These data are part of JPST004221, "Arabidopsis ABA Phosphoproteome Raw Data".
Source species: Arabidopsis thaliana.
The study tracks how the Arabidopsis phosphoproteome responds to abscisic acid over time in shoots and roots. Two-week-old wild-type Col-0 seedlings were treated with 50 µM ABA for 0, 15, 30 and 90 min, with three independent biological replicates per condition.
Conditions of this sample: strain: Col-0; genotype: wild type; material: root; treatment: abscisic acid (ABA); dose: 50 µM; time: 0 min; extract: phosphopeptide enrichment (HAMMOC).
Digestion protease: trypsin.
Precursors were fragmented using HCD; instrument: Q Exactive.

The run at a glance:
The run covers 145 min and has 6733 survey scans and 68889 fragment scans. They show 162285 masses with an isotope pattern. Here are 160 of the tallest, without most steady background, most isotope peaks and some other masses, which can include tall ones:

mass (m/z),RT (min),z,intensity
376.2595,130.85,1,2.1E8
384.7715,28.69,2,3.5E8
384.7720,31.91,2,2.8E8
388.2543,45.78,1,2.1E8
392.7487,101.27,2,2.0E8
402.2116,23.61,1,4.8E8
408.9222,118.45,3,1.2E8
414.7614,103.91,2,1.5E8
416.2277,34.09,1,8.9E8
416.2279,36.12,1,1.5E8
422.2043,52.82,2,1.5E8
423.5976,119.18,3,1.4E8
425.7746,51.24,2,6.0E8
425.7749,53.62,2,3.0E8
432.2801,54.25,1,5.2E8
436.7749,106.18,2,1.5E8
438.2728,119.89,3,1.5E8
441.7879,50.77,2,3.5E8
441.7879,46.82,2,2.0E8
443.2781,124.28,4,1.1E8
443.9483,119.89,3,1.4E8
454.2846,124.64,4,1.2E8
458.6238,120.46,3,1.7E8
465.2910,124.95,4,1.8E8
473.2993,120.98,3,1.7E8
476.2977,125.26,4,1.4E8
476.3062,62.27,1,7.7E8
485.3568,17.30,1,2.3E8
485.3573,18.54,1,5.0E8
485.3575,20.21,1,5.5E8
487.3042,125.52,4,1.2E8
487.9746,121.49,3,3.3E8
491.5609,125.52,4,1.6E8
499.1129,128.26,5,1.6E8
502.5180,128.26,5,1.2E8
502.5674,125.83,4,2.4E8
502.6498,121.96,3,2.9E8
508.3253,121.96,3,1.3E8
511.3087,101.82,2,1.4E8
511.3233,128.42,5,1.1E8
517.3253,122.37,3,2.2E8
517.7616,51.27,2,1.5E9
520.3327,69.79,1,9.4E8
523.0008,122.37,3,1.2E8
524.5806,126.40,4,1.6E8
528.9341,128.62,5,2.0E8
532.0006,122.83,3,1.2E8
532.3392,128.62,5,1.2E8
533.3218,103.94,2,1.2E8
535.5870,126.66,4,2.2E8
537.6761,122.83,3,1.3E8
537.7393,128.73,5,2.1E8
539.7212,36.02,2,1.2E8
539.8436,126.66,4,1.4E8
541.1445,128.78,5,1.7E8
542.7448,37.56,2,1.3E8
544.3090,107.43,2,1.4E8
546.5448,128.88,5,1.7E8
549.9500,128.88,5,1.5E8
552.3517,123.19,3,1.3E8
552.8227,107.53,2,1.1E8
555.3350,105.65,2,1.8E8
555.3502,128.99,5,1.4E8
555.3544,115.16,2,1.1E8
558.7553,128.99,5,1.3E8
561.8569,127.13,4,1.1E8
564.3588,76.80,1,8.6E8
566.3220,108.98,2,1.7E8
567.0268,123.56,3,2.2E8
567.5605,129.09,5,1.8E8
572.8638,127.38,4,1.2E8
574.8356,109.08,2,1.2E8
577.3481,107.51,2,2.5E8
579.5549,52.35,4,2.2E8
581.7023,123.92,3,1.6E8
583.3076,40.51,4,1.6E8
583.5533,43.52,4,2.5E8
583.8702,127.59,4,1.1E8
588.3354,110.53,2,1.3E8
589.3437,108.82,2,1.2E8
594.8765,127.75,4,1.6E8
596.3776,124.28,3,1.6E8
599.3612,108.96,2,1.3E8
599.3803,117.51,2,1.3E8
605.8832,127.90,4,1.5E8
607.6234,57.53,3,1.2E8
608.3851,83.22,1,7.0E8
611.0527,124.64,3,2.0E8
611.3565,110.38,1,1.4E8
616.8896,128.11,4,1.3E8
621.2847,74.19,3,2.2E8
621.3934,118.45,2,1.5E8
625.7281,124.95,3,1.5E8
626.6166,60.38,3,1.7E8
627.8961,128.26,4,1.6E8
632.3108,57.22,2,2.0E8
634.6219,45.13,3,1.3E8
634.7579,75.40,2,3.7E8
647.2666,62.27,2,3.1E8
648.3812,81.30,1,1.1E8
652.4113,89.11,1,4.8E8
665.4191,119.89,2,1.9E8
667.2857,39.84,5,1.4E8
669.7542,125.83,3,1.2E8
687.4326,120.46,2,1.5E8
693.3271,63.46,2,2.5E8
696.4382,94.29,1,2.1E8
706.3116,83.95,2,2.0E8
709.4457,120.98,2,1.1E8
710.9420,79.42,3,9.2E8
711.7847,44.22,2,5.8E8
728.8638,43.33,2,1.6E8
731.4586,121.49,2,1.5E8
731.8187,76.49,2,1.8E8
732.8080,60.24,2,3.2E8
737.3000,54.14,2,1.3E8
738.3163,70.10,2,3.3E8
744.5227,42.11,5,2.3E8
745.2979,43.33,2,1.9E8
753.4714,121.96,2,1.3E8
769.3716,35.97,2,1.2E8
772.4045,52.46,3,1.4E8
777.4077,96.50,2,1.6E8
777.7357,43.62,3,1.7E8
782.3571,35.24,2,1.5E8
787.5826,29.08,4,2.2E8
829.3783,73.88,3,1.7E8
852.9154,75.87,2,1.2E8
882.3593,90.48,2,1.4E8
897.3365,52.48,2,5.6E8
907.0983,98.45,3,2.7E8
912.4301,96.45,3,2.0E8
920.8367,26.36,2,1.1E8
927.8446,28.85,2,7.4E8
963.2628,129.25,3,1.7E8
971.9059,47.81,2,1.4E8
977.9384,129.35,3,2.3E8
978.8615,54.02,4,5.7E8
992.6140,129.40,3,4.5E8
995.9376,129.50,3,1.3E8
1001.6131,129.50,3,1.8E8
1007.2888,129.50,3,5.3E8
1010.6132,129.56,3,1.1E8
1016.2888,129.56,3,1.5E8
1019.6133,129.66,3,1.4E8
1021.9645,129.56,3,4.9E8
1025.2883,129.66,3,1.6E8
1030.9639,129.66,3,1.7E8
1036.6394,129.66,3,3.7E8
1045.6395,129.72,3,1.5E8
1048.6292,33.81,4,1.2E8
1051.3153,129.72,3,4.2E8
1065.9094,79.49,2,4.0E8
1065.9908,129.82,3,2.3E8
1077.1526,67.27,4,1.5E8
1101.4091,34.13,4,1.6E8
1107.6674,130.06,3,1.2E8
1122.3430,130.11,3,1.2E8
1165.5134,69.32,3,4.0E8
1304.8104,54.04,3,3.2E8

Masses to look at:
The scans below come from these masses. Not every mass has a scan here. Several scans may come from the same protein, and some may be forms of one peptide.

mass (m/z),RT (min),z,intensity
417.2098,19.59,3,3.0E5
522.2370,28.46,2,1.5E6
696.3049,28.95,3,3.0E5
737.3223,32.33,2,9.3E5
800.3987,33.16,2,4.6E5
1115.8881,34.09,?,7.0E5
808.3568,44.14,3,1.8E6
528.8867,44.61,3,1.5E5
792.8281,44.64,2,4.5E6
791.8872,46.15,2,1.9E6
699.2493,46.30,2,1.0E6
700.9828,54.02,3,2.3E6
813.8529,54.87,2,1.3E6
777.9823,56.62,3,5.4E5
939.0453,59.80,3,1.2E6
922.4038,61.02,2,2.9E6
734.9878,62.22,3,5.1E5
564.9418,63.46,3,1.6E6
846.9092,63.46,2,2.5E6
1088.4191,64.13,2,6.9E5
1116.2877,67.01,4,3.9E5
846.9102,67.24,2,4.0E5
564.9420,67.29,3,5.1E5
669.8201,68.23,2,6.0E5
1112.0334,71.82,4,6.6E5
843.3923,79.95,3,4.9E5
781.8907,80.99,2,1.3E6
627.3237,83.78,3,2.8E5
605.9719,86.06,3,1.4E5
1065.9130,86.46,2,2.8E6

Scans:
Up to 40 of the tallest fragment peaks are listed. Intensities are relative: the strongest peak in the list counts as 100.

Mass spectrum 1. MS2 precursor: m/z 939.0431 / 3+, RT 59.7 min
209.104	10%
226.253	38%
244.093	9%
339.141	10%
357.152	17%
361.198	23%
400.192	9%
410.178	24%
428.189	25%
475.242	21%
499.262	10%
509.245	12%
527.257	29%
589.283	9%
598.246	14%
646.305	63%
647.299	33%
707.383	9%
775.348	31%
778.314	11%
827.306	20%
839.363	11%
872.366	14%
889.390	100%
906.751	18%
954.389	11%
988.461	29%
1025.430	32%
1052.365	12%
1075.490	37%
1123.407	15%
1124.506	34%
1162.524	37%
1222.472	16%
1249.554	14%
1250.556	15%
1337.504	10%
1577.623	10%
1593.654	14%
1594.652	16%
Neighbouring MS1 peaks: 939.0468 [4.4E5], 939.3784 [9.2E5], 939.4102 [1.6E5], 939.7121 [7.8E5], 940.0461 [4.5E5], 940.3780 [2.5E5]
Peak assignments:
y2	361.198
y3	475.242
y4	589.283
y5	646.305
y6	775.348
y7	889.390
y8	988.461
y9	1075.490
y10	1162.524
y11	1249.554
y14	1593.654
b6	357.152
b7	428.189
b8	527.257
b13	1052.365
b14	1123.407
b15	1222.472
b16	1337.504
y7-NH3	872.366
b6-H2O	339.141
b7-H2O	410.178
b8-H2O	509.245
b12-H3PO4	839.363
b13-H3PO4	954.389
b14-H3PO4	1025.430
b15-H3PO4	1124.506
a7	400.192
a8	499.262
int(NE)	244.093
y11 M+1	1250.556
y14 M+1	1594.652
Sequences that fit:
  GGGGGAAVS[Phospho]GGEDAVDDNSSSVNEGNNWR | high

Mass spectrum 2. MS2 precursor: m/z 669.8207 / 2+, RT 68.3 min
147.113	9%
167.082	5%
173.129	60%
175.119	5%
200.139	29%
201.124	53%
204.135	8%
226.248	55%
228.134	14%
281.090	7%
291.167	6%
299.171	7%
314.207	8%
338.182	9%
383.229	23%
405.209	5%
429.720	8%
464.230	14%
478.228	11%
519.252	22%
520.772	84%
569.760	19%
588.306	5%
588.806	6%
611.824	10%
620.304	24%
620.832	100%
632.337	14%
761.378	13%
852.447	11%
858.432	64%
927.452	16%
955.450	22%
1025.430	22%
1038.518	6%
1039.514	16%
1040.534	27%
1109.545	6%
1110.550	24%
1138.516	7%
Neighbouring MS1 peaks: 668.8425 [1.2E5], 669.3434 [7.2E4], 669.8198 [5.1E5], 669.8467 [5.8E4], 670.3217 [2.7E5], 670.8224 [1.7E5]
Peak assignments:
y1	147.113
y2	204.135
y3	291.167
y4	405.209
y5	519.252
y6	632.337
y7	761.378
y8	858.432
y8++	429.720
y9	1025.430
y10	1138.516
y10++	569.760
b2	201.124
b3	314.207
y9-H3PO4	927.452
y9-H3PO4++	464.230
y10-H3PO4	1040.534
y10-H3PO4++	520.772
b4-H3PO4	383.229
a2	173.129
p-H3PO4++	620.832
int(IN-CO)	200.139
int(IN)	228.134
int(LS[Phospho])	281.090
Sequences that fit:
  SLLS[Phospho]PEINNSGK | high

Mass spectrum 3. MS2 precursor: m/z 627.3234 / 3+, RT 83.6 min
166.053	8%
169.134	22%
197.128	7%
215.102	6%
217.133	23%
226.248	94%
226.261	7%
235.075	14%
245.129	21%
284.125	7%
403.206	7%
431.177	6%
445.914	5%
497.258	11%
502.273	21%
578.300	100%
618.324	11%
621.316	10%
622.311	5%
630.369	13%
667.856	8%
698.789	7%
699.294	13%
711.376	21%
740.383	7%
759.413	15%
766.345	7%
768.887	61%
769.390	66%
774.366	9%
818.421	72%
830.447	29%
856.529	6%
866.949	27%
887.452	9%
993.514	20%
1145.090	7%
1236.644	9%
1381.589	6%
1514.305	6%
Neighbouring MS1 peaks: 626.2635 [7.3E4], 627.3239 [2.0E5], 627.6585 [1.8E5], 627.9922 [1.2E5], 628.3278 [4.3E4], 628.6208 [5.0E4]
Peak assignments:
y3	403.206
y4	502.273
y5	630.369
y6	759.413
y7	830.447
y8	993.514
y8++	497.258
y10++	618.324
y11++	667.856
y12++	711.376
y13++	768.887
y14++	818.421
y15++	866.949
y15+++	578.300
b2	245.129
b7	774.366
b8	887.452
a2	217.133
p-H2O+++	621.316
int(PV-CO)	169.134
int(PV)	197.128
int(VD)	215.102
int(DSVE)	431.177
y13++ M+1	769.390
Sequences that fit:
  FPVDSVELYAEKVNNR | high

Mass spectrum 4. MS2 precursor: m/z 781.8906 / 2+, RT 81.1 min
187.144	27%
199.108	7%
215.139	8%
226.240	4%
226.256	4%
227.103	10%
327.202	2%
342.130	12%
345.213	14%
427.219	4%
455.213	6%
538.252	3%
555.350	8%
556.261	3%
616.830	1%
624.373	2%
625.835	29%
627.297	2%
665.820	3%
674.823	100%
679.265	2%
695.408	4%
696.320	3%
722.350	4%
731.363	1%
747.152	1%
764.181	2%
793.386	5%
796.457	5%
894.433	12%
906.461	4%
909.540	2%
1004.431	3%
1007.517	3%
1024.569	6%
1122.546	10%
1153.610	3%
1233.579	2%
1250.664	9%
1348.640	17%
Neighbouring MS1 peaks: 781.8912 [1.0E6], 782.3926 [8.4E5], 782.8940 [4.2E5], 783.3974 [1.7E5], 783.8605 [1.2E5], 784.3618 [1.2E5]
Peak assignments:
y3	345.213
y5	555.350
y6	722.350
y7	793.386
y8	894.433
y9	1007.517
y10	1122.546
y12	1348.640
y12++	674.823
y13++	731.363
b2	215.139
b5	556.261
y3-H2O	327.202
y6-H3PO4	624.373
y7-H3PO4	695.408
y8-H3PO4	796.457
y9-H3PO4	909.540
y10-H3PO4	1024.569
y11-H3PO4	1153.610
y11-H2O	1233.579
y12-H3PO4	1250.664
y12-H3PO4++	625.835
y12-H2O++	665.820
b5-H2O	538.252
a2	187.144
int(PT)	199.108
int(PE)	227.103
int(PED)	342.130
int(LPED)	455.213
int(PEDITA)	627.297
Sequences that fit:
  TLPEDITAS[Phospho]PLPTK | high

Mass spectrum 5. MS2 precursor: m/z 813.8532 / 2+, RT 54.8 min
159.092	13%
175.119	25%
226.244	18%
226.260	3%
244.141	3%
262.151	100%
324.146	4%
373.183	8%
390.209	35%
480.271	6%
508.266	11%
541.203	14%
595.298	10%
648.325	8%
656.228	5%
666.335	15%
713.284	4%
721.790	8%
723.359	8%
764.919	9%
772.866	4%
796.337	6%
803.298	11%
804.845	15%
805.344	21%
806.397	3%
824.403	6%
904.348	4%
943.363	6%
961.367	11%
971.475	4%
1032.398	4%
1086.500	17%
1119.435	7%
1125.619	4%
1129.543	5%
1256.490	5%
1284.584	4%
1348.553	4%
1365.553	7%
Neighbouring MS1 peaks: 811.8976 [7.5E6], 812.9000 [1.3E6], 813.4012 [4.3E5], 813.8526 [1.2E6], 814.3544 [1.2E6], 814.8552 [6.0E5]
Peak assignments:
y1	175.119
y2	262.151
y3	390.209
y4	541.203
y5	656.228
y6	803.298
y7	904.348
y8	961.367
y9	1032.398
y10	1119.435
y11	1256.490
y12++	721.790
b4	508.266
b5	595.298
b6	666.335
b7	723.359
b8	824.403
b9	971.475
b10	1086.500
b12	1365.553
y2-H2O	244.141
y3-NH3	373.183
y8-H2O	943.363
y12-NH3++	713.284
b6-H2O	648.325
b8-H2O	806.397
a4	480.271
p-H2O++	804.845
p-NH3++	805.344
int(WH)	324.146
imm. W	159.092
Sequences that fit:
  LAWHSAGTFDC[Trioxidation]QSR | fairly high

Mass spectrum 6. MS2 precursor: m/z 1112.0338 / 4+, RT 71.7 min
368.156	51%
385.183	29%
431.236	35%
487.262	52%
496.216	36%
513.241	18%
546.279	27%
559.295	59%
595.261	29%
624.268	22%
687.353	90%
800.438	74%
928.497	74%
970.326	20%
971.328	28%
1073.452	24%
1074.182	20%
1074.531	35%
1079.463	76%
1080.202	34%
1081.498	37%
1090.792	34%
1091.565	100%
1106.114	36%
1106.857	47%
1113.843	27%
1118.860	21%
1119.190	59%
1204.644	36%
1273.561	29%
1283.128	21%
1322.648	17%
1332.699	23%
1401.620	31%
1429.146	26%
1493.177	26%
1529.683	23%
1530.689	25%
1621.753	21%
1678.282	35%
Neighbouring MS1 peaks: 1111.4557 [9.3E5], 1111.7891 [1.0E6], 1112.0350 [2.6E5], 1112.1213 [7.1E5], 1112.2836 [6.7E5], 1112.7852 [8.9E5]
Peak assignments:
y3	431.236
y4	559.295
y5	687.353
y6	800.438
y7	928.497
y8	1091.565
y8++	546.279
y9	1204.644
y10	1332.699
y16++	1074.531
b3	368.156
b4	496.216
b5	624.268
b10	1273.561
b11	1401.620
b12	1529.683
b22++	1429.146
b23++	1493.177
b26+++	1118.860
int(QQQ)	385.183
int(QQQQ)	513.241
b26+++ M+1	1119.190
b12 M+1	1530.689
Sequences that fit:
  [Gln->pyro-Glu]-QQQQQQQHQQQQQQQQQQFHFQQQQLYQLQQQQR | high

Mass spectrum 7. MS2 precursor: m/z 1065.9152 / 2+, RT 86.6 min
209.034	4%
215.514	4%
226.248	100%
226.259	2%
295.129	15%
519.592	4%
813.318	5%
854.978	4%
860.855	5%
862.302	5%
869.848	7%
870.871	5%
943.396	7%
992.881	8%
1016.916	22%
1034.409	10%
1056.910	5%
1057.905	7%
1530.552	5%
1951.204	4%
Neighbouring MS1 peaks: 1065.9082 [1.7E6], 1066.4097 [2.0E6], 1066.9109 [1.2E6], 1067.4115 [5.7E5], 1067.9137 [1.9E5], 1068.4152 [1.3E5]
Peak assignments: nothing assigned
Sequences that fit: no peptide assigned

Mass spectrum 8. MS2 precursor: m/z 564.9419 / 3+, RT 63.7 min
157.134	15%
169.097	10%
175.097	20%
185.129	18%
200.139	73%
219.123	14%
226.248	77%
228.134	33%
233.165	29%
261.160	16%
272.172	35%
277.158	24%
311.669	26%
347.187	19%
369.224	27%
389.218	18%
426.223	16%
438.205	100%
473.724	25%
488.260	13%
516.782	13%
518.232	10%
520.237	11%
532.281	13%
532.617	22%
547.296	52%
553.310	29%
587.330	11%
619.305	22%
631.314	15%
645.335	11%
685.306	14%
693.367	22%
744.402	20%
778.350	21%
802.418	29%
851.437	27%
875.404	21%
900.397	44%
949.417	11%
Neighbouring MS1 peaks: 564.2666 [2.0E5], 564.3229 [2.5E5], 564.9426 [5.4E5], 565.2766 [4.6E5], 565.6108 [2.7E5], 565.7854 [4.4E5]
Peak assignments:
y2	272.172
y3	369.224
y5	553.310
y5++	277.158
y9	949.417
b2	261.160
b3	389.218
b6	645.335
b7	744.402
y6-H3PO4++	311.669
y7-H3PO4	693.367
y7-H3PO4++	347.187
y9-H3PO4	851.437
y9-H3PO4++	426.223
a2	233.165
p-H3PO4+++	532.281
p-H3PO4+++ M+1	532.617
Sequences that fit:
  FLQNAAVSAAS[Phospho]PSPPR | high

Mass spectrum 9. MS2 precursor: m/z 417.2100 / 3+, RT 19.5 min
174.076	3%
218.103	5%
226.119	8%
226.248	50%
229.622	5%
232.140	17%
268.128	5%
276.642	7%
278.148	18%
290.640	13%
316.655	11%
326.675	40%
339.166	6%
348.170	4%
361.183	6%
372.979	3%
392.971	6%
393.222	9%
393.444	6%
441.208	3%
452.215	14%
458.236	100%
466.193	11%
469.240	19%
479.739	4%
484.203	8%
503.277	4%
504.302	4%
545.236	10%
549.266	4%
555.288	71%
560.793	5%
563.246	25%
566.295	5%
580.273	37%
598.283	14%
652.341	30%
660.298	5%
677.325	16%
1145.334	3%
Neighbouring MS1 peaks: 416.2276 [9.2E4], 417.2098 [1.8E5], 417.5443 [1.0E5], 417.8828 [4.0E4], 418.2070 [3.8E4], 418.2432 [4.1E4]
Peak assignments:
y2	232.140
y3	361.183
y4	458.236
y4++	229.622
y5	555.288
y5++	278.148
y6	652.341
y6++	326.675
y9++	503.277
y10++	560.793
b5	598.283
b6++	348.170
y4-NH3	441.208
b4-H2O	452.215
b5-H2O	580.273
b5-H2O++	290.640
b6-H2O	677.325
b6-H2O++	339.166
int(PQ)	226.119
int(DKPQ)	469.240
Sequences that fit:
  EDKPQPPPEGR | high

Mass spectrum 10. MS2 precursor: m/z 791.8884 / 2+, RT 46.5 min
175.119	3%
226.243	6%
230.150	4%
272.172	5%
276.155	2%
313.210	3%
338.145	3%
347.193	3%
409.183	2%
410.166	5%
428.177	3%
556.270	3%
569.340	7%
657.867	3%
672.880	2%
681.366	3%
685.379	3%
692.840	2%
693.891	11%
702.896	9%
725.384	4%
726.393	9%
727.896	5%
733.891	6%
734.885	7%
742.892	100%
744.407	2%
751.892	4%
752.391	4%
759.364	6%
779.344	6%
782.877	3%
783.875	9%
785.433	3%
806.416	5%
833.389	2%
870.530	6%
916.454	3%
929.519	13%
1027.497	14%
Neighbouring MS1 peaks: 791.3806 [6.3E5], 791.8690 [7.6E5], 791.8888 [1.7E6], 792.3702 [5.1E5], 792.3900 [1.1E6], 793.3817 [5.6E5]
Peak assignments:
y1	175.119
y5	569.340
y7	833.389
y9	1027.497
b4	428.177
b5	556.270
y9-H3PO4	929.519
b4-H2O	410.166
b9-H3PO4	916.454
p-H3PO4++	742.892
p-H2O++	782.877
int(TK)	230.150
Sequences that fit:
  [Gln->pyro-Glu]-QNTTKPPPS[Phospho]PSPLR | fairly high

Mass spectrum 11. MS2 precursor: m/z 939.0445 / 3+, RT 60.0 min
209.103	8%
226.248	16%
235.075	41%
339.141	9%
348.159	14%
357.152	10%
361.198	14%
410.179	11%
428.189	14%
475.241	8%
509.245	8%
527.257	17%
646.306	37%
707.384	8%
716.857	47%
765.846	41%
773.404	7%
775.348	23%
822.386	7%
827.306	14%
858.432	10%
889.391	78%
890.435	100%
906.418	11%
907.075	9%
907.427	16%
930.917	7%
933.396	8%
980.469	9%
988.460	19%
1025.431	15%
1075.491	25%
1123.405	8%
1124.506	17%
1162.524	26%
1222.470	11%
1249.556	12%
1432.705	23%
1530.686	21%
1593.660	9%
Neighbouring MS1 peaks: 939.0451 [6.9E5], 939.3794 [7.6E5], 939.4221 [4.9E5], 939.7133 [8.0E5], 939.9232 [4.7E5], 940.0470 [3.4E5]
The same precursor as scan 1 and at about the same time. Shared peaks include that scan's y5, y6, y7, y8, y9, y10, y11 and y14.
Peak assignments:
y2	361.198
y3	475.241
y5	646.306
y6	775.348
y7	889.391
y8	988.460
y9	1075.491
y10	1162.524
y11	1249.556
y14	1593.660
b6	357.152
b7	428.189
b8	527.257
b14	1123.405
b15	1222.470
b6-H2O	339.141
b7-H2O	410.179
b8-H2O	509.245
b14-H3PO4	1025.431
b15-H3PO4	1124.506
Sequences that fit:
  GGGGGAAVS[Phospho]GGEDAVDDNSSSVNEGNNWR | high

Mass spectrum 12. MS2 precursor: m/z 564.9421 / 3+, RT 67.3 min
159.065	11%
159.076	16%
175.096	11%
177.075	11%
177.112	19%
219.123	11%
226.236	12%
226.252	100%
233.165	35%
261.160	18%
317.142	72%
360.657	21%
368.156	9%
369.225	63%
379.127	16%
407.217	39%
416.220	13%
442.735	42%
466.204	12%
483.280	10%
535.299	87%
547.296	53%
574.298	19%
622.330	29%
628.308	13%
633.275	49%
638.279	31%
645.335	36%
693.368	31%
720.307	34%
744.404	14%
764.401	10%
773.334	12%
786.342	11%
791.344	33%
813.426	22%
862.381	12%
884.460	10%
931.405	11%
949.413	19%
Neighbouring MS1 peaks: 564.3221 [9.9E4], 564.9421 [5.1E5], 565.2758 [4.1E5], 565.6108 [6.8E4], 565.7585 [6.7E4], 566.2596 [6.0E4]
The same precursor as scan 8, but 4 min later. A modification may sit on another residue here, which would move the fragments between the two sites. The peaks in common include that scan's b2, b6, b7, y3 and y9.
Peak assignments:
y3	369.225
y5	633.275
y5++	317.142
y6	720.307
y6++	360.657
y7	791.344
y8	862.381
y9	949.413
b2	261.160
b5	574.298
b6	645.335
b7	744.404
y5-H3PO4	535.299
y6-H3PO4	622.330
y7-H3PO4	693.368
y7-H2O	773.334
y8-H3PO4	764.401
y9-H2O	931.405
y9-H2O++	466.204
b6-NH3	628.308
b8-H2O	813.426
b9-H2O	884.460
a2	233.165
int(SA)	159.076
Sequences that fit:
  FLQNAAVSAASPS[Phospho]PPR | high

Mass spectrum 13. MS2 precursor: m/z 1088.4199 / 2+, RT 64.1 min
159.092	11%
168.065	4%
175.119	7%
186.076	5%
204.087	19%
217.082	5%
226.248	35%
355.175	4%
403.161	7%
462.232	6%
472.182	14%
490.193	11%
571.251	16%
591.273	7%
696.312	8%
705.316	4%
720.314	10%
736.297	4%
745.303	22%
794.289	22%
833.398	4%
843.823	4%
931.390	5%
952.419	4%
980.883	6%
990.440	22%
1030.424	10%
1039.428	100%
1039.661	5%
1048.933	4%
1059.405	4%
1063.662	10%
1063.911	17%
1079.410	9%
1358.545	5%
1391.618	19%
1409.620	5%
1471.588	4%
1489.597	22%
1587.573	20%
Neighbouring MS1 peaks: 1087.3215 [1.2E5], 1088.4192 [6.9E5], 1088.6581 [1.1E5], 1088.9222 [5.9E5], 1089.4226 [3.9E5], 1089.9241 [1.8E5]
Peak assignments:
y1	175.119
y4	462.232
y5	591.273
y6	720.314
y7	833.398
y13	1587.573
y13++	794.289
y14++	843.823
b2	217.082
b3	403.161
b4	490.193
b8	952.419
y13-H3PO4	1489.597
y13-H3PO4++	745.303
y16-H3PO4++	931.390
b4-H2O	472.182
b5-H2O	571.251
b12-H3PO4	1358.545
p-H3PO4++	1039.428
p-H2O++	1079.410
imm. W	159.092
Sequences that fit:
  SEWSVPEHS[Phospho]GS[Phospho]IEETGER | high

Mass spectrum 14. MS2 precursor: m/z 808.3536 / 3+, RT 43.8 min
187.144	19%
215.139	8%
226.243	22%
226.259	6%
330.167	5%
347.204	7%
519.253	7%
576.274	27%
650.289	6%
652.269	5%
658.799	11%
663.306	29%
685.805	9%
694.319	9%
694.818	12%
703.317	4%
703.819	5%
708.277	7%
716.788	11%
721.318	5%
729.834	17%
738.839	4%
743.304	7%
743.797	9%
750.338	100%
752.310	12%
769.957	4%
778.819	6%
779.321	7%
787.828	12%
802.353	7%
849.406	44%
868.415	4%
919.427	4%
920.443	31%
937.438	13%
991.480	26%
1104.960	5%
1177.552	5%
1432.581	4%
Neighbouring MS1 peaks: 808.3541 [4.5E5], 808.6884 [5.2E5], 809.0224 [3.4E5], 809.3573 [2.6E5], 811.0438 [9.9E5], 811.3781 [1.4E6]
Peak assignments:
y3	347.204
y5	519.253
y6	576.274
y7	663.306
y8	750.338
y9	849.406
y10	920.443
y11	991.480
y13	1177.552
y15++	694.818
y22++	1104.960
b2	215.139
b3	330.167
b8	868.415
b12++	652.269
b13	1432.581
b13++	716.788
b14++	752.310
b15++	787.828
b9-H3PO4	937.438
b13-NH3++	708.277
b14-H3PO4++	703.317
b14-H2O++	743.304
b14-NH3++	743.797
b15-H3PO4++	738.839
b15-H2O++	778.819
b15-NH3++	779.321
a2	187.144
p-H2O+++	802.353
b14-H3PO4++ M+1	703.819
Sequences that fit:
  TLDVNHSTS[Phospho]PNGEAAVSSGGDTAR | fairly high

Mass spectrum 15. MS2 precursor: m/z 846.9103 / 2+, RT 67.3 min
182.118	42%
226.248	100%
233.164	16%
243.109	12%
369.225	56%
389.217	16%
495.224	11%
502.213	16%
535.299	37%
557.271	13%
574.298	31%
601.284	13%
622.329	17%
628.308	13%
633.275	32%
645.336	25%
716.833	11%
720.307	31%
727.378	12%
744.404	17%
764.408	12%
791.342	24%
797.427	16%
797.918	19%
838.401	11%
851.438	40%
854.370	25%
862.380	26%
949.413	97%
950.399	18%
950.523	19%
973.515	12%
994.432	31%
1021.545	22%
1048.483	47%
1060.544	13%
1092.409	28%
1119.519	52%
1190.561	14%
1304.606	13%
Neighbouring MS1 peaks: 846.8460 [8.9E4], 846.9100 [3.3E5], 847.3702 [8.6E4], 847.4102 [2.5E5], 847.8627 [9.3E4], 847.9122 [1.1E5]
The same neutral mass as scan 12, in a different charge state and at about the same time. Shared peaks include that scan's b6, b7, y3, y5, y6, y7, y8 and y9.
Peak assignments:
y3	369.225
y5	633.275
y6	720.307
y7	791.342
y8	862.380
y9	949.413
y10	1048.483
y11	1119.519
y12	1190.561
y13	1304.606
y14++	716.833
b3	389.217
b5	574.298
b6	645.336
b7	744.404
b10	973.515
b11	1060.544
y5-H3PO4	535.299
y6-H3PO4	622.329
y8-H3PO4	764.408
y9-H3PO4	851.438
y11-H3PO4	1021.545
b5-NH3	557.271
b6-NH3	628.308
b7-NH3	727.378
a2	233.164
p-H3PO4++	797.918
p-NH3++	838.401
int(QN)	243.109
Sequences that fit:
  FLQNAAVSAASPS[Phospho]PPR | high

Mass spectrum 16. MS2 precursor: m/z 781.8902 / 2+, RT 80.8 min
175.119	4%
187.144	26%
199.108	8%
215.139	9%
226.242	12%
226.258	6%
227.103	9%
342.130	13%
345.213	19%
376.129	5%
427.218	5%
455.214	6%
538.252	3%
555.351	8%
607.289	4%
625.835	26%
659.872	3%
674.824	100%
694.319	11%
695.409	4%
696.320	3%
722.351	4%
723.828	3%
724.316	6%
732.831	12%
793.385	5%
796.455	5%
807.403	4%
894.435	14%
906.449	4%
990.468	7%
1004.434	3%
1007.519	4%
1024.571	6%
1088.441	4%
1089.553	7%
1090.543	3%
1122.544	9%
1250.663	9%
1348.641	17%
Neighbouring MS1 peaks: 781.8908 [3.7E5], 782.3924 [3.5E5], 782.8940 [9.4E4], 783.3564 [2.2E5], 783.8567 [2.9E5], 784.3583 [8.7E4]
The same precursor as scan 4 and at about the same time. Shared peaks include scan 4's y5, y6, y7, y8, y9, y10, y12 and y12++.
Peak assignments:
y3	345.213
y5	555.351
y6	722.351
y7	793.385
y8	894.435
y9	1007.519
y10	1122.544
y12	1348.641
y12++	674.824
b2	215.139
y7-H3PO4	695.409
y8-H3PO4	796.455
y10-H3PO4	1024.571
y12-H3PO4	1250.663
y12-H3PO4++	625.835
b5-H2O	538.252
a2	187.144
int(PT)	199.108
int(PE)	227.103
int(PED)	342.130
int(LPED)	455.214
Sequences that fit:
  TLPEDITAS[Phospho]PLPTK | high

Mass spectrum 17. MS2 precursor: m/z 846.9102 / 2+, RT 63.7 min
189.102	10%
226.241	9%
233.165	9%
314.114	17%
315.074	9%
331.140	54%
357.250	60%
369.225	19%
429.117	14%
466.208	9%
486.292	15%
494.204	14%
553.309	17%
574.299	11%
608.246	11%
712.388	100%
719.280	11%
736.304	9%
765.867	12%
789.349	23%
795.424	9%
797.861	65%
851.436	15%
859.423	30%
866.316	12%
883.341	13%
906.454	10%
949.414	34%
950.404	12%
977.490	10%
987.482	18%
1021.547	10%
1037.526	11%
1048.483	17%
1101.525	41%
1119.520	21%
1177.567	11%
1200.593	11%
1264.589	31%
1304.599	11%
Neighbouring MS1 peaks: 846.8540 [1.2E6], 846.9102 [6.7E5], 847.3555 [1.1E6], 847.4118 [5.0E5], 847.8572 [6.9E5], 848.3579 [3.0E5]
The same precursor as scan 15, but 4 min earlier. A modification may sit on another residue here, which would move the fragments between the two sites. Shared peaks include that scan's b5, y3, y9, y10, y11 and y13.
Peak assignments:
y3	369.225
y5	553.309
y9	949.414
y10	1048.483
y11	1119.520
y13	1304.599
b5	574.299
y9-H3PO4	851.436
y9-H2O++	466.208
y11-H3PO4	1021.547
a2	233.165
Sequences that fit:
  FLQNAAVSAAS[Phospho]PSPPR | medium
  FLQNAAVS[Phospho]AASPSPPR | very low

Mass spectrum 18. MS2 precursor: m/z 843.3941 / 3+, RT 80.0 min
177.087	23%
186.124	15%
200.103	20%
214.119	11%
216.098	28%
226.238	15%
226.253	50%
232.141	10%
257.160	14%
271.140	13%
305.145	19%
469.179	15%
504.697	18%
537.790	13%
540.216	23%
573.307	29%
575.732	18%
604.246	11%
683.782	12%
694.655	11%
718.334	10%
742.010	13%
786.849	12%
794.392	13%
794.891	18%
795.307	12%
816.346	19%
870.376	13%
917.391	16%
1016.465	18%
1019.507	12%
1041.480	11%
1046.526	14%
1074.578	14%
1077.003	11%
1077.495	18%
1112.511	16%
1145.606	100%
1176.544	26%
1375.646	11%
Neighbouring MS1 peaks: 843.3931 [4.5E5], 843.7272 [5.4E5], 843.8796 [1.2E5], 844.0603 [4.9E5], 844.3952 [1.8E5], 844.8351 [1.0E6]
Peak assignments:
y2	177.087
y4	305.145
b11	1074.578
b11++	537.790
b12	1145.606
b12++	573.307
b20++	1041.480
b21++	1077.003
b22++	1112.511
b24++	1176.544
y3-H2O	216.098
int(AAG)	200.103
int(AAA)	214.119
int(GVN)	271.140
Sequences that fit:
  GAGVNLPHNTLAPC[Carbamidomethyl]TT[Phospho]PTQAAAAGAS | low
  GAGVNLPHNTLAPC[Carbamidomethyl]T[Phospho]TPTQAAAAGAS | very low
  GAGVNLPHNTLAPC[Carbamidomethyl]TTPT[Phospho]QAAAAGAS | very low

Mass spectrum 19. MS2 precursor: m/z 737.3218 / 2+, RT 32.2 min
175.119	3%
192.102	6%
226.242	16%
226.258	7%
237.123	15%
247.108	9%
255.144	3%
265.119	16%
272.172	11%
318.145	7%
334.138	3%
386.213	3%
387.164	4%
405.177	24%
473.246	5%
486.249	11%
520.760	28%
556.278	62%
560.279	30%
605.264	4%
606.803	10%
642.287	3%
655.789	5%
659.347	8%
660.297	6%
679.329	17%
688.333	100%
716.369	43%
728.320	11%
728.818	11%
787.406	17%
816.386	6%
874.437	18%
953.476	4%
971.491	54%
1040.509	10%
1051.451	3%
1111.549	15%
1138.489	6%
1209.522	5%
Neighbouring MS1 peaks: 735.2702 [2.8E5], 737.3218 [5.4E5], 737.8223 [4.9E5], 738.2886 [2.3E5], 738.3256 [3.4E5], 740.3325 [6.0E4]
Peak assignments:
y1	175.119
y2	272.172
y3	386.213
y4	473.246
y5	560.279
y6	659.347
y7	716.369
y8	787.406
y9	874.437
y10	971.491
y10++	486.249
y11	1138.489
y12	1209.522
y12++	605.264
y13++	655.789
b2	265.119
y2-NH3	255.144
y10-H2O	953.476
y11-H3PO4	1040.509
y11-H3PO4++	520.760
y12-H3PO4	1111.549
y12-H3PO4++	556.278
y13-H3PO4++	606.803
b2-H2O	247.108
b3-H2O	318.145
b4-H3PO4	405.177
b7-H3PO4	660.297
b9-H3PO4	816.386
a2	237.123
p-H3PO4++	688.333
p-H2O++	728.320
p-H2O++ M+1	728.818
Sequences that fit:
  YTAS[Phospho]PSAGVSSNPR | high

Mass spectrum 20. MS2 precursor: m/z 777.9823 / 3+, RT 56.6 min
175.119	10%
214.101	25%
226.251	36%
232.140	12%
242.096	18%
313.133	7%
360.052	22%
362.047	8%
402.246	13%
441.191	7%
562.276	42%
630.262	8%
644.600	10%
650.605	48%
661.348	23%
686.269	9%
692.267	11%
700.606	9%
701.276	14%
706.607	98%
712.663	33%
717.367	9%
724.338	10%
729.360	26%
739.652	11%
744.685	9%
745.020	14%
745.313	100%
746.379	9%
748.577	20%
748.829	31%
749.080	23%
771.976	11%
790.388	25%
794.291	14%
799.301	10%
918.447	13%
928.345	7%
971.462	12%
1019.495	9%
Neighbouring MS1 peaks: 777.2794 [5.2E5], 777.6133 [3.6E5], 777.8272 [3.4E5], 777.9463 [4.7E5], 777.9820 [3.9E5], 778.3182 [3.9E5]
Peak assignments:
y1	175.119
y13++	794.291
b8	971.462
b12-H3PO4++	701.276
p-H3PO4+++	745.313
p-H2O+++	771.976
Sequences that fit:
  RSEWSVPEHS[Phospho]GS[Phospho]IEETGER | low

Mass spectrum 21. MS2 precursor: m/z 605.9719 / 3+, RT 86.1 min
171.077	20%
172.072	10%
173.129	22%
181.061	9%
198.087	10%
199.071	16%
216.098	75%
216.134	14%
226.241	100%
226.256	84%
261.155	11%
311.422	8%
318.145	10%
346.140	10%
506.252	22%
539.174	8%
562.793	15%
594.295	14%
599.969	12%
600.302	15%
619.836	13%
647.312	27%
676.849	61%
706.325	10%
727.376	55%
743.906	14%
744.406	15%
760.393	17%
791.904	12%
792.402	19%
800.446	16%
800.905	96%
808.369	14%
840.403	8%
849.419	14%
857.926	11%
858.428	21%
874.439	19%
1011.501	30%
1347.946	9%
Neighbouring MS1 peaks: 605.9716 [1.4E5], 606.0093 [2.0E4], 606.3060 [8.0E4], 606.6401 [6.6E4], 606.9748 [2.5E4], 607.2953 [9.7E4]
Peak assignments:
y2	261.155
y6	647.312
y7	760.393
y8	874.439
y9	1011.501
y9++	506.252
y10++	562.793
y12++	676.849
y13++	727.376
y14++	800.905
y15++	857.926
b2	216.098
y14-H2O++	791.904
y14-NH3++	792.402
y15-NH3++	849.419
b2-H2O	198.087
b2-NH3	199.071
b3-NH3	346.140
p-H2O+++	599.969
p-NH3+++	600.302
int(GN)	172.072
y15++ M+1	858.428
Sequences that fit:
  TNFTDLIHNIGNNTNK | high

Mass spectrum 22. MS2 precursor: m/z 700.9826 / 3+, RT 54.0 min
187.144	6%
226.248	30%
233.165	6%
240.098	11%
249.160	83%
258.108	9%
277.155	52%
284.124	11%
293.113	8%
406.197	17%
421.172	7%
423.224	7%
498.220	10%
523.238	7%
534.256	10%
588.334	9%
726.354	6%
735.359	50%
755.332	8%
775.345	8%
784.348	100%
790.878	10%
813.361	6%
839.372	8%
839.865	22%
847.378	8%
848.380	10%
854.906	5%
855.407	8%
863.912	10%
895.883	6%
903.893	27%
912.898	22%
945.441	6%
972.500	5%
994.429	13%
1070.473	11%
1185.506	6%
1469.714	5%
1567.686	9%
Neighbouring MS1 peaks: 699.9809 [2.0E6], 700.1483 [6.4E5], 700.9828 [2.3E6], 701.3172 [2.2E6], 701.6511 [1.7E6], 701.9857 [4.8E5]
Peak assignments:
y5	588.334
y6	755.332
y9	1070.473
y10	1185.506
y14	1567.686
y14++	784.348
y15++	848.380
y16++	912.898
y17++	994.429
b2	277.155
b3	406.197
b4	534.256
y9-H3PO4	972.500
y14-H3PO4	1469.714
y14-H3PO4++	735.359
y14-H2O++	775.345
y15-H2O++	839.372
y15-NH3++	839.865
y16-H3PO4++	863.912
y16-H2O++	903.893
y17-H3PO4++	945.441
a2	249.160
int(EQ-H2O)	240.098
int(EQ)	258.108
int(PGE)	284.124
int(YE)	293.113
int(YEQ)	421.172
int(PGEVD)	498.220
Sequences that fit:
  LYEQPGEVDSLDS[Phospho]PSKEK | fairly high

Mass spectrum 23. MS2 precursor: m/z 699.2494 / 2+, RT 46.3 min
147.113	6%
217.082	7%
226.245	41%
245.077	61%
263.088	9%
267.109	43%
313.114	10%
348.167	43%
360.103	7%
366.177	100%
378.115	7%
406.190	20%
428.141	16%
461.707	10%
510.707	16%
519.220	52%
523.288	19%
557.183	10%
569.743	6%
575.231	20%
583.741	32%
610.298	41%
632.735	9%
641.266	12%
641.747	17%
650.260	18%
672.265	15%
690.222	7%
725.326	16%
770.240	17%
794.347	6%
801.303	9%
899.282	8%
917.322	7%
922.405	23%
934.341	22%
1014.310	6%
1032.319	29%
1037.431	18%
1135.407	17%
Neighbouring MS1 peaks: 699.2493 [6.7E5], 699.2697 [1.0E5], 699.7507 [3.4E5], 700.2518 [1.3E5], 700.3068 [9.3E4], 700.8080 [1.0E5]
Peak assignments:
y2	263.088
y3	378.115
y8	1032.319
b2	267.109
b3	366.177
b5	610.298
b6	725.326
b9	1135.407
b10++	632.735
y2-H2O	245.077
y3-H2O	360.103
y6-H3PO4	690.222
y8-H3PO4	934.341
y8-H2O	1014.310
b3-H2O	348.167
b7-H3PO4	794.347
b8-H3PO4	922.405
b8-H3PO4++	461.707
b9-H3PO4	1037.431
b9-H3PO4++	519.220
b10-H3PO4++	583.741
p-H3PO4++	650.260
int(PFDS[Phospho]QD)	770.240
Sequences that fit:
  HEVPFDS[Phospho]QDED | high

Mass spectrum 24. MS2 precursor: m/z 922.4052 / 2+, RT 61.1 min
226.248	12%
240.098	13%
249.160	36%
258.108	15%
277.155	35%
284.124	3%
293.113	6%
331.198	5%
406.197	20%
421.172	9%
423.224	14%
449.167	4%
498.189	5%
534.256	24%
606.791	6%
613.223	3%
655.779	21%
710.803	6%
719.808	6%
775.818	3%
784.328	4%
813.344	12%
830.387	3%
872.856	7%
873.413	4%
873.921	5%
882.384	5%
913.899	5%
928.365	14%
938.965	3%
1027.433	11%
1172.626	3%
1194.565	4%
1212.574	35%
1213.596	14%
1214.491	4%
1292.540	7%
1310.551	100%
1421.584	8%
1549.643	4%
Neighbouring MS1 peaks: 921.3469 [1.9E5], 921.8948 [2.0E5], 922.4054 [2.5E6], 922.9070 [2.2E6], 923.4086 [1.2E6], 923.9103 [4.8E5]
Compared with scan 22, the neutral mass is about 257.13 Da lighter. Shared peaks include that scan's b2, b3 and b4. Shifted by that mass, divided by the ion's charge: scan 22's y5 to 331.198 (y3 here), y9 to 813.344 (y7 here), y10 to 928.365 (y8 here), y14 to 1310.551 (y12 here), y14++ to 655.779 (y12++ here).
Peak assignments:
y3	331.198
y5	613.223
y7	813.344
y8	928.365
y9	1027.433
y12	1310.551
y12++	655.779
y13++	719.808
y14++	784.328
b2	277.155
b3	406.197
b4	534.256
y8-H3PO4	830.387
y12-H3PO4	1212.574
y12-H2O	1292.540
y12-H3PO4++	606.791
y13-NH3	1421.584
y13-H2O++	710.803
y14-H2O	1549.643
y14-NH3++	775.818
a2	249.160
p-H3PO4++	873.413
int(EQ-H2O)	240.098
int(EQ)	258.108
int(PGE)	284.124
int(YE)	293.113
int(YEQ)	421.172
p-H3PO4++ M+1	873.921
Sequences that fit:
  LYEQPGEVDSLDS[Phospho]PSK | fairly high

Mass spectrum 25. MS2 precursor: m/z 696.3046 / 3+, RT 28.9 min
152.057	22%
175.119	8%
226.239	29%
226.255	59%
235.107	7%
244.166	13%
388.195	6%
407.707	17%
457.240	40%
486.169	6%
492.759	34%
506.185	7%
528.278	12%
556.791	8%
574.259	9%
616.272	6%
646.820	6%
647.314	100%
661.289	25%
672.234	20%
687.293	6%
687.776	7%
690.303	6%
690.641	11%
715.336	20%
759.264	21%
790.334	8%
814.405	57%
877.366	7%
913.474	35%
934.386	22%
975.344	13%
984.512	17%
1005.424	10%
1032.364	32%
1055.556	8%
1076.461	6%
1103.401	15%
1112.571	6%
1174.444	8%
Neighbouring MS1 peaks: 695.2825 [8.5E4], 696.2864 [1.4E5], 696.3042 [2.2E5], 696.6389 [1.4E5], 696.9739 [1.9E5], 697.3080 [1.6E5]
Peak assignments:
y1	175.119
y4	486.169
y6	672.234
y7	759.264
y9	975.344
y10	1032.364
y11	1103.401
y12	1174.444
b6	715.336
b7	814.405
b7++	407.707
b8	913.474
b8++	457.240
b9	984.512
b9++	492.759
b10	1055.556
b10++	528.278
b11	1112.571
b11++	556.791
y4-H3PO4	388.195
y6-H3PO4	574.259
y7-H3PO4	661.289
y8-H3PO4	790.334
y9-H3PO4	877.366
y10-H3PO4	934.386
y11-H3PO4	1005.424
y12-H3PO4	1076.461
p-H2O+++	690.303
p-H2O+++ M+1	690.641
Sequences that fit:
  ERQETAVVAAGSESGES[Phospho]GSR | low
  ERQETAVVAAGSESGESGS[Phospho]R | low

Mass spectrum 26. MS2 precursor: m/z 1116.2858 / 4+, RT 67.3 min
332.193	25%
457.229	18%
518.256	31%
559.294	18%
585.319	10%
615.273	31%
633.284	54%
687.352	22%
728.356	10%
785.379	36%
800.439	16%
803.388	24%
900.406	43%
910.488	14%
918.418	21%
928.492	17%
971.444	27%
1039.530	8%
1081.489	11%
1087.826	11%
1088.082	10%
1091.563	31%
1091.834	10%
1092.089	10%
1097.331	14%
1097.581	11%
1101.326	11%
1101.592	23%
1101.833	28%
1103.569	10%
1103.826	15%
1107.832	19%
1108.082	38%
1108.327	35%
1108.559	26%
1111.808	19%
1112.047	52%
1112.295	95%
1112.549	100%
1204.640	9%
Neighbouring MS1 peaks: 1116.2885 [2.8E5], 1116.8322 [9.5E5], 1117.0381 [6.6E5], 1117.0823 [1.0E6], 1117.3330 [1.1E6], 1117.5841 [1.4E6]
Relative to scan 6, this peptide measures about 17.01 Da heavier. Shared peaks include that scan's y4, y5, y6, y7, y8 and y9.
Peak assignments:
y4	559.294
y5	687.352
y6	800.439
y7	928.492
y8	1091.563
y9	1204.640
Sequences that fit:
  QQQQQQQHQQQQQQQQQQFHFQQQQLYQLQQQQR | low

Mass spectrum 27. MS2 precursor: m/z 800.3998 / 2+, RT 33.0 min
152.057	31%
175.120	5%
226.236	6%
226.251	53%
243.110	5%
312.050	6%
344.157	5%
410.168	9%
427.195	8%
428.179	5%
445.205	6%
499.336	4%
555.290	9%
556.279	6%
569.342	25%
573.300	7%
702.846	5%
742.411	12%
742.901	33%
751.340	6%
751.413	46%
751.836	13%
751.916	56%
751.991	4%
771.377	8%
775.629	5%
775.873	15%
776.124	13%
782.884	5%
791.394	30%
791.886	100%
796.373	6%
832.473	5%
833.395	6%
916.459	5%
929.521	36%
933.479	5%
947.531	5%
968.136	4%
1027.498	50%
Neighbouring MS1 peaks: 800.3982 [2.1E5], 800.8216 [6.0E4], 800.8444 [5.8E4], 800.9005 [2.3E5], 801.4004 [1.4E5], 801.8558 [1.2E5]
Compared with scan 10, the neutral mass is about 17.02 Da heavier. Shared peaks include scan 10's y1, y5, y7 and y9. Moved by the same mass: scan 10's b4 to 445.205, b5 to 573.300.
Peak assignments:
y1	175.120
y5	569.342
y7	833.395
y9	1027.498
b2	243.110
b3	344.157
b4	445.205
b5	573.300
y8-H3PO4	832.473
y9-H3PO4	929.521
b4-H2O	427.195
b4-NH3	428.179
b5-H2O	555.290
b5-NH3	556.279
b9-H3PO4	933.479
p-H3PO4++	751.413
p-H2O++	791.394
p-NH3++	791.886
p-H3PO4++ M+1	751.916
Sequences that fit:
  QNTTKPPPS[Phospho]PSPLR | high

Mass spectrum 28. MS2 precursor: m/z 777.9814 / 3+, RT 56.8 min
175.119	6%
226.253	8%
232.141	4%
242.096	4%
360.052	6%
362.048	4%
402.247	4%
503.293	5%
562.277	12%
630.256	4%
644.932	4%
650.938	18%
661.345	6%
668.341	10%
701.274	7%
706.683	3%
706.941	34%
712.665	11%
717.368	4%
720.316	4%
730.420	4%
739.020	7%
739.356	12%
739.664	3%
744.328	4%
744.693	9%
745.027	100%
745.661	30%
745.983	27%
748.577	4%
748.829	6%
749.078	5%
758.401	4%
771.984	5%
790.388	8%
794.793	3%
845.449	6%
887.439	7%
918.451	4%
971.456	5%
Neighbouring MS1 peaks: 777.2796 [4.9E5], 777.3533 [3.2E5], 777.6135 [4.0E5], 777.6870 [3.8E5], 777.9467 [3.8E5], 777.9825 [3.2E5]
Peak assignments:
y1	175.119
y6	720.316
b8	971.456
b12-H3PO4++	701.274
p-H2O+++	771.984
Sequences that fit:
  RSEWSVPEHS[Phospho]GS[Phospho]IEETGER | low

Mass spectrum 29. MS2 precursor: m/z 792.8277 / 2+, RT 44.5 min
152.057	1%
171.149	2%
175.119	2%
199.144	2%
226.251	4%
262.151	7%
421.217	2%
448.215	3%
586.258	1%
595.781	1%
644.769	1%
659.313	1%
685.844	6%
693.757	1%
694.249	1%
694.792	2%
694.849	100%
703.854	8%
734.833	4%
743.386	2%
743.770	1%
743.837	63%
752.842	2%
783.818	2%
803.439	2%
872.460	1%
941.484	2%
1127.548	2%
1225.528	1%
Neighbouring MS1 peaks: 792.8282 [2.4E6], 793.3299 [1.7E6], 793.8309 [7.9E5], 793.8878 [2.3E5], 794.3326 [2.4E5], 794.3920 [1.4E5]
Peak assignments:
y1	175.119
y2	262.151
y4	448.215
y11++	693.757
b2	199.144
b7	803.439
y11-H3PO4++	644.769
b8-H3PO4	872.460
b11-H3PO4	1225.528
a2	171.149
p-H3PO4++	743.837
p-H2O++	783.818
Sequences that fit:
  VVFSDRVS[Phospho]S[Phospho]GESR | fairly high
  VVFS[Phospho]DRVSS[Phospho]GESR | very low

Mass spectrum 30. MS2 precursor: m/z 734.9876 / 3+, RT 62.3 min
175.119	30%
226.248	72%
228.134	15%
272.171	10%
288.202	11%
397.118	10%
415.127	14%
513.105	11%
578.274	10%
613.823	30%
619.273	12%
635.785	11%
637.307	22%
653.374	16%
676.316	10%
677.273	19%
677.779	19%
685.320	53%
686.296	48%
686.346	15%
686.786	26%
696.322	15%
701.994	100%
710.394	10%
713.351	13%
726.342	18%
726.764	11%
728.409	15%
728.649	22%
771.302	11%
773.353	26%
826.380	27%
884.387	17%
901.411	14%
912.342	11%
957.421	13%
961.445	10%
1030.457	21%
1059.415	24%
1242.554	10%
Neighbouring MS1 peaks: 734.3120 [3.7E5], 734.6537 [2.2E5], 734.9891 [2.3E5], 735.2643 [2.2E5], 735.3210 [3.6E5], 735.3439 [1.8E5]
Peak assignments:
y1	175.119
y7	773.353
y8	901.411
y9	1030.457
b8	912.342
b9	1059.415
y8-NH3	884.387
b9-H3PO4	961.445
p-H3PO4+++	701.994
p-H2O+++	728.649
Sequences that fit:
  SSRLS[Phospho]ADDFIEQGTHDTSR via the M+1 peak | very low
  SS[Phospho]RLSADDFIEQGTHDTSR via the M+1 peak | very low
  S[Phospho]SRLSADDFIEQGTHDTSR via the M+1 peak | very low

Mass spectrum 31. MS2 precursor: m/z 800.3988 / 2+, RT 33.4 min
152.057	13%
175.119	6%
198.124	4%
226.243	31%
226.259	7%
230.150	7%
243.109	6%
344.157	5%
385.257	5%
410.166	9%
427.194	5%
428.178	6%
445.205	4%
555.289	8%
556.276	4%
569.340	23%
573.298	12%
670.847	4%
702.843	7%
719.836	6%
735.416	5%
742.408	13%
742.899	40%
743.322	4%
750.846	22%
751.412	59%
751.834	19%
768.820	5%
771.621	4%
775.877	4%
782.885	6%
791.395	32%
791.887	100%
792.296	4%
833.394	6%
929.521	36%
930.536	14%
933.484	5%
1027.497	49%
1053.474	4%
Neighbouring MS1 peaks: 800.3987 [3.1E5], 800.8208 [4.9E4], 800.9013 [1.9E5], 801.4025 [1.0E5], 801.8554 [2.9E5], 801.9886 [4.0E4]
The same precursor as scan 27 and at about the same time. Shared peaks include scan 27's b2, b3, b4, b5, y1, y5, y7 and y9.
Peak assignments:
y1	175.119
y3	385.257
y5	569.340
y7	833.394
y9	1027.497
b2	243.109
b3	344.157
b4	445.205
b5	573.298
y7-H3PO4	735.416
y9-H3PO4	929.521
b4-H2O	427.194
b4-NH3	428.178
b5-H2O	555.289
b5-NH3	556.276
b9-H3PO4	933.484
p-H3PO4++	751.412
p-H2O++	791.395
p-NH3++	791.887
int(TK)	230.150
Sequences that fit:
  QNTTKPPPS[Phospho]PSPLR | high

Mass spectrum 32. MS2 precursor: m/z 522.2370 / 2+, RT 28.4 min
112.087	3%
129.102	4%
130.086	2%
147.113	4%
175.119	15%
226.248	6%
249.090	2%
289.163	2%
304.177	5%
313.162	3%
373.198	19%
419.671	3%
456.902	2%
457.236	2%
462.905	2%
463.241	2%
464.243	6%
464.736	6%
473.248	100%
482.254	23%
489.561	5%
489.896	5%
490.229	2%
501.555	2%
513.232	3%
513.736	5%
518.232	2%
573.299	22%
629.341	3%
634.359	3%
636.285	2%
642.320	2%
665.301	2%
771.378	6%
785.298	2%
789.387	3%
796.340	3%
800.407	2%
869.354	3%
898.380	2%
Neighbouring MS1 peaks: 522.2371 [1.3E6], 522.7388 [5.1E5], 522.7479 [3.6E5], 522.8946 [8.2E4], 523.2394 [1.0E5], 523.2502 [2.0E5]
Peak assignments:
y1	175.119
y5	573.299
b2	304.177
b7	869.354
y6-H3PO4	642.320
y7-H3PO4	789.387
b3-H3PO4	373.198
b7-H3PO4	771.378
p-H3PO4++	473.248
p-H2O++	513.232
imm. R-NH3	112.087
Sequences that fit:
  RFS[Phospho]PSVDR | high

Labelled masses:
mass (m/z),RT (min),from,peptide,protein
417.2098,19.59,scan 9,EDKPQPPPEGR,APX1
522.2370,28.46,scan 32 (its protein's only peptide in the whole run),RFS[Phospho]PSVDR,SR30 (rests on one peptide)
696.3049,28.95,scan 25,ERQETAVVAAGSESGES[Phospho]GSR (site uncertain),At1g01540
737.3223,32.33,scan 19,YTAS[Phospho]PSAGVSSNPR,Alcohol dehydrogenase transcription factor Myb/SANT-like family protein (O80512)
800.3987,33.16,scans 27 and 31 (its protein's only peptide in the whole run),QNTTKPPPS[Phospho]PSPLR,UXS3 (rests on one peptide)
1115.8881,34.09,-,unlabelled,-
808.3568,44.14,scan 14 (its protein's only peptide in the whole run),TLDVNHSTS[Phospho]PNGEAAVSSGGDTAR,SNL1 (rests on one peptide)
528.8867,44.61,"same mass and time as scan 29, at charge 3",VVFSDRVS[Phospho]S[Phospho]GESR (site uncertain),At1g01540
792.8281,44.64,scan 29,VVFSDRVS[Phospho]S[Phospho]GESR (site uncertain),At1g01540
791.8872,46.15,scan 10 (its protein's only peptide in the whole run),[Gln->pyro-Glu]-QNTTKPPPS[Phospho]PSPLR,UXS3 (rests on one peptide)
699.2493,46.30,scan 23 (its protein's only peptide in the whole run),HEVPFDS[Phospho]QDED,CLPF (rests on one peptide)
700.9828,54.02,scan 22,LYEQPGEVDSLDS[Phospho]PSKEK,Alpha/beta-Hydrolases superfamily protein (F4JTD8)
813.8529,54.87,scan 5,LAWHSAGTFDC[Trioxidation]QSR,APX1
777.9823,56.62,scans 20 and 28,RSEWSVPEHS[Phospho]GS[Phospho]IEETGER (uncertain),"ARR1, if the peptide is right"
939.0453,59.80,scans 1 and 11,GGGGGAAVS[Phospho]GGEDAVDDNSSSVNEGNNWR,ARR1
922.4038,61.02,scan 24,LYEQPGEVDSLDS[Phospho]PSK,Alpha/beta-Hydrolases superfamily protein (F4JTD8)
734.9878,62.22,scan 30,SSRLS[Phospho]ADDFIEQGTHDTSR via the M+1 peak (site uncertain),FEX
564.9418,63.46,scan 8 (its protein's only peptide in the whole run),FLQNAAVSAAS[Phospho]PSPPR,TTM3 (rests on one peptide)
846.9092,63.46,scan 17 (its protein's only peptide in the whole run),FLQNAAVSAAS[Phospho]PSPPR (site uncertain),TTM3 (rests on one peptide)
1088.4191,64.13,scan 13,SEWSVPEHS[Phospho]GS[Phospho]IEETGER,ARR1
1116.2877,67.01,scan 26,QQQQQQQHQQQQQQQQQQFHFQQQQLYQLQQQQR (uncertain),"BZIP domain-containing protein (A0A178WMD0), if the peptide is right"
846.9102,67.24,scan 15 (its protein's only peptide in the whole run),FLQNAAVSAASPS[Phospho]PPR,TTM3 (rests on one peptide)
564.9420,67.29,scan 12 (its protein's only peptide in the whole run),FLQNAAVSAASPS[Phospho]PPR,TTM3 (rests on one peptide)
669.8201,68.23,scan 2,SLLS[Phospho]PEINNSGK,FEX
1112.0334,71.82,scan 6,[Gln->pyro-Glu]-QQQQQQQHQQQQQQQQQQFHFQQQQLYQLQQQQR,BZIP domain-containing protein (A0A178WMD0)
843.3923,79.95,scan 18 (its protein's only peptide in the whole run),GAGVNLPHNTLAPC[Carbamidomethyl]TT[Phospho]PTQAAAAGAS (only a guess),"PP2C64, if the peptide is right (rests on one peptide)"
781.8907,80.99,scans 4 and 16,TLPEDITAS[Phospho]PLPTK,FEX
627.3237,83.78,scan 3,FPVDSVELYAEKVNNR,RPS3A (or a close relative)
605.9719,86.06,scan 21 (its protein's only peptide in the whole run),TNFTDLIHNIGNNTNK,DOF4.6 (rests on one peptide)
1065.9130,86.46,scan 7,unlabelled,-

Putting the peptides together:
- Scans 1, 11 and 13: 2 peptides of Two-component response regulator ARR1 (ARR1, Q940D0). These scans cover residues 158-175 and 182-210 of its 690 residues. Scans 20 and 28 may belong here too.
- Scans 2, 4, 16 and 30: 3 peptides of Camphor resistance CrcB family protein (FEX, Q8RYE2). These scans cover residues 65-83 and 103-128 of its 461 residues.
- Scans 5 and 9: 2 peptides of L-ascorbate peroxidase 1, cytosolic (APX1, Q05431). These scans cover residues 39-52 and 120-130 of its 250 residues.
- Scans 22 and 24: 2 peptides of Alpha/beta-Hydrolases superfamily protein (At4g25770, F4JTD8). These scans cover residues 183-200 of its 422 residues.
- Scans 25 and 29: 2 peptides of Probable serine/threonine-protein kinase At1g01540 (At1g01540, Q3EDL4). These scans cover residues 100-112 and 446-465 of its 472 residues.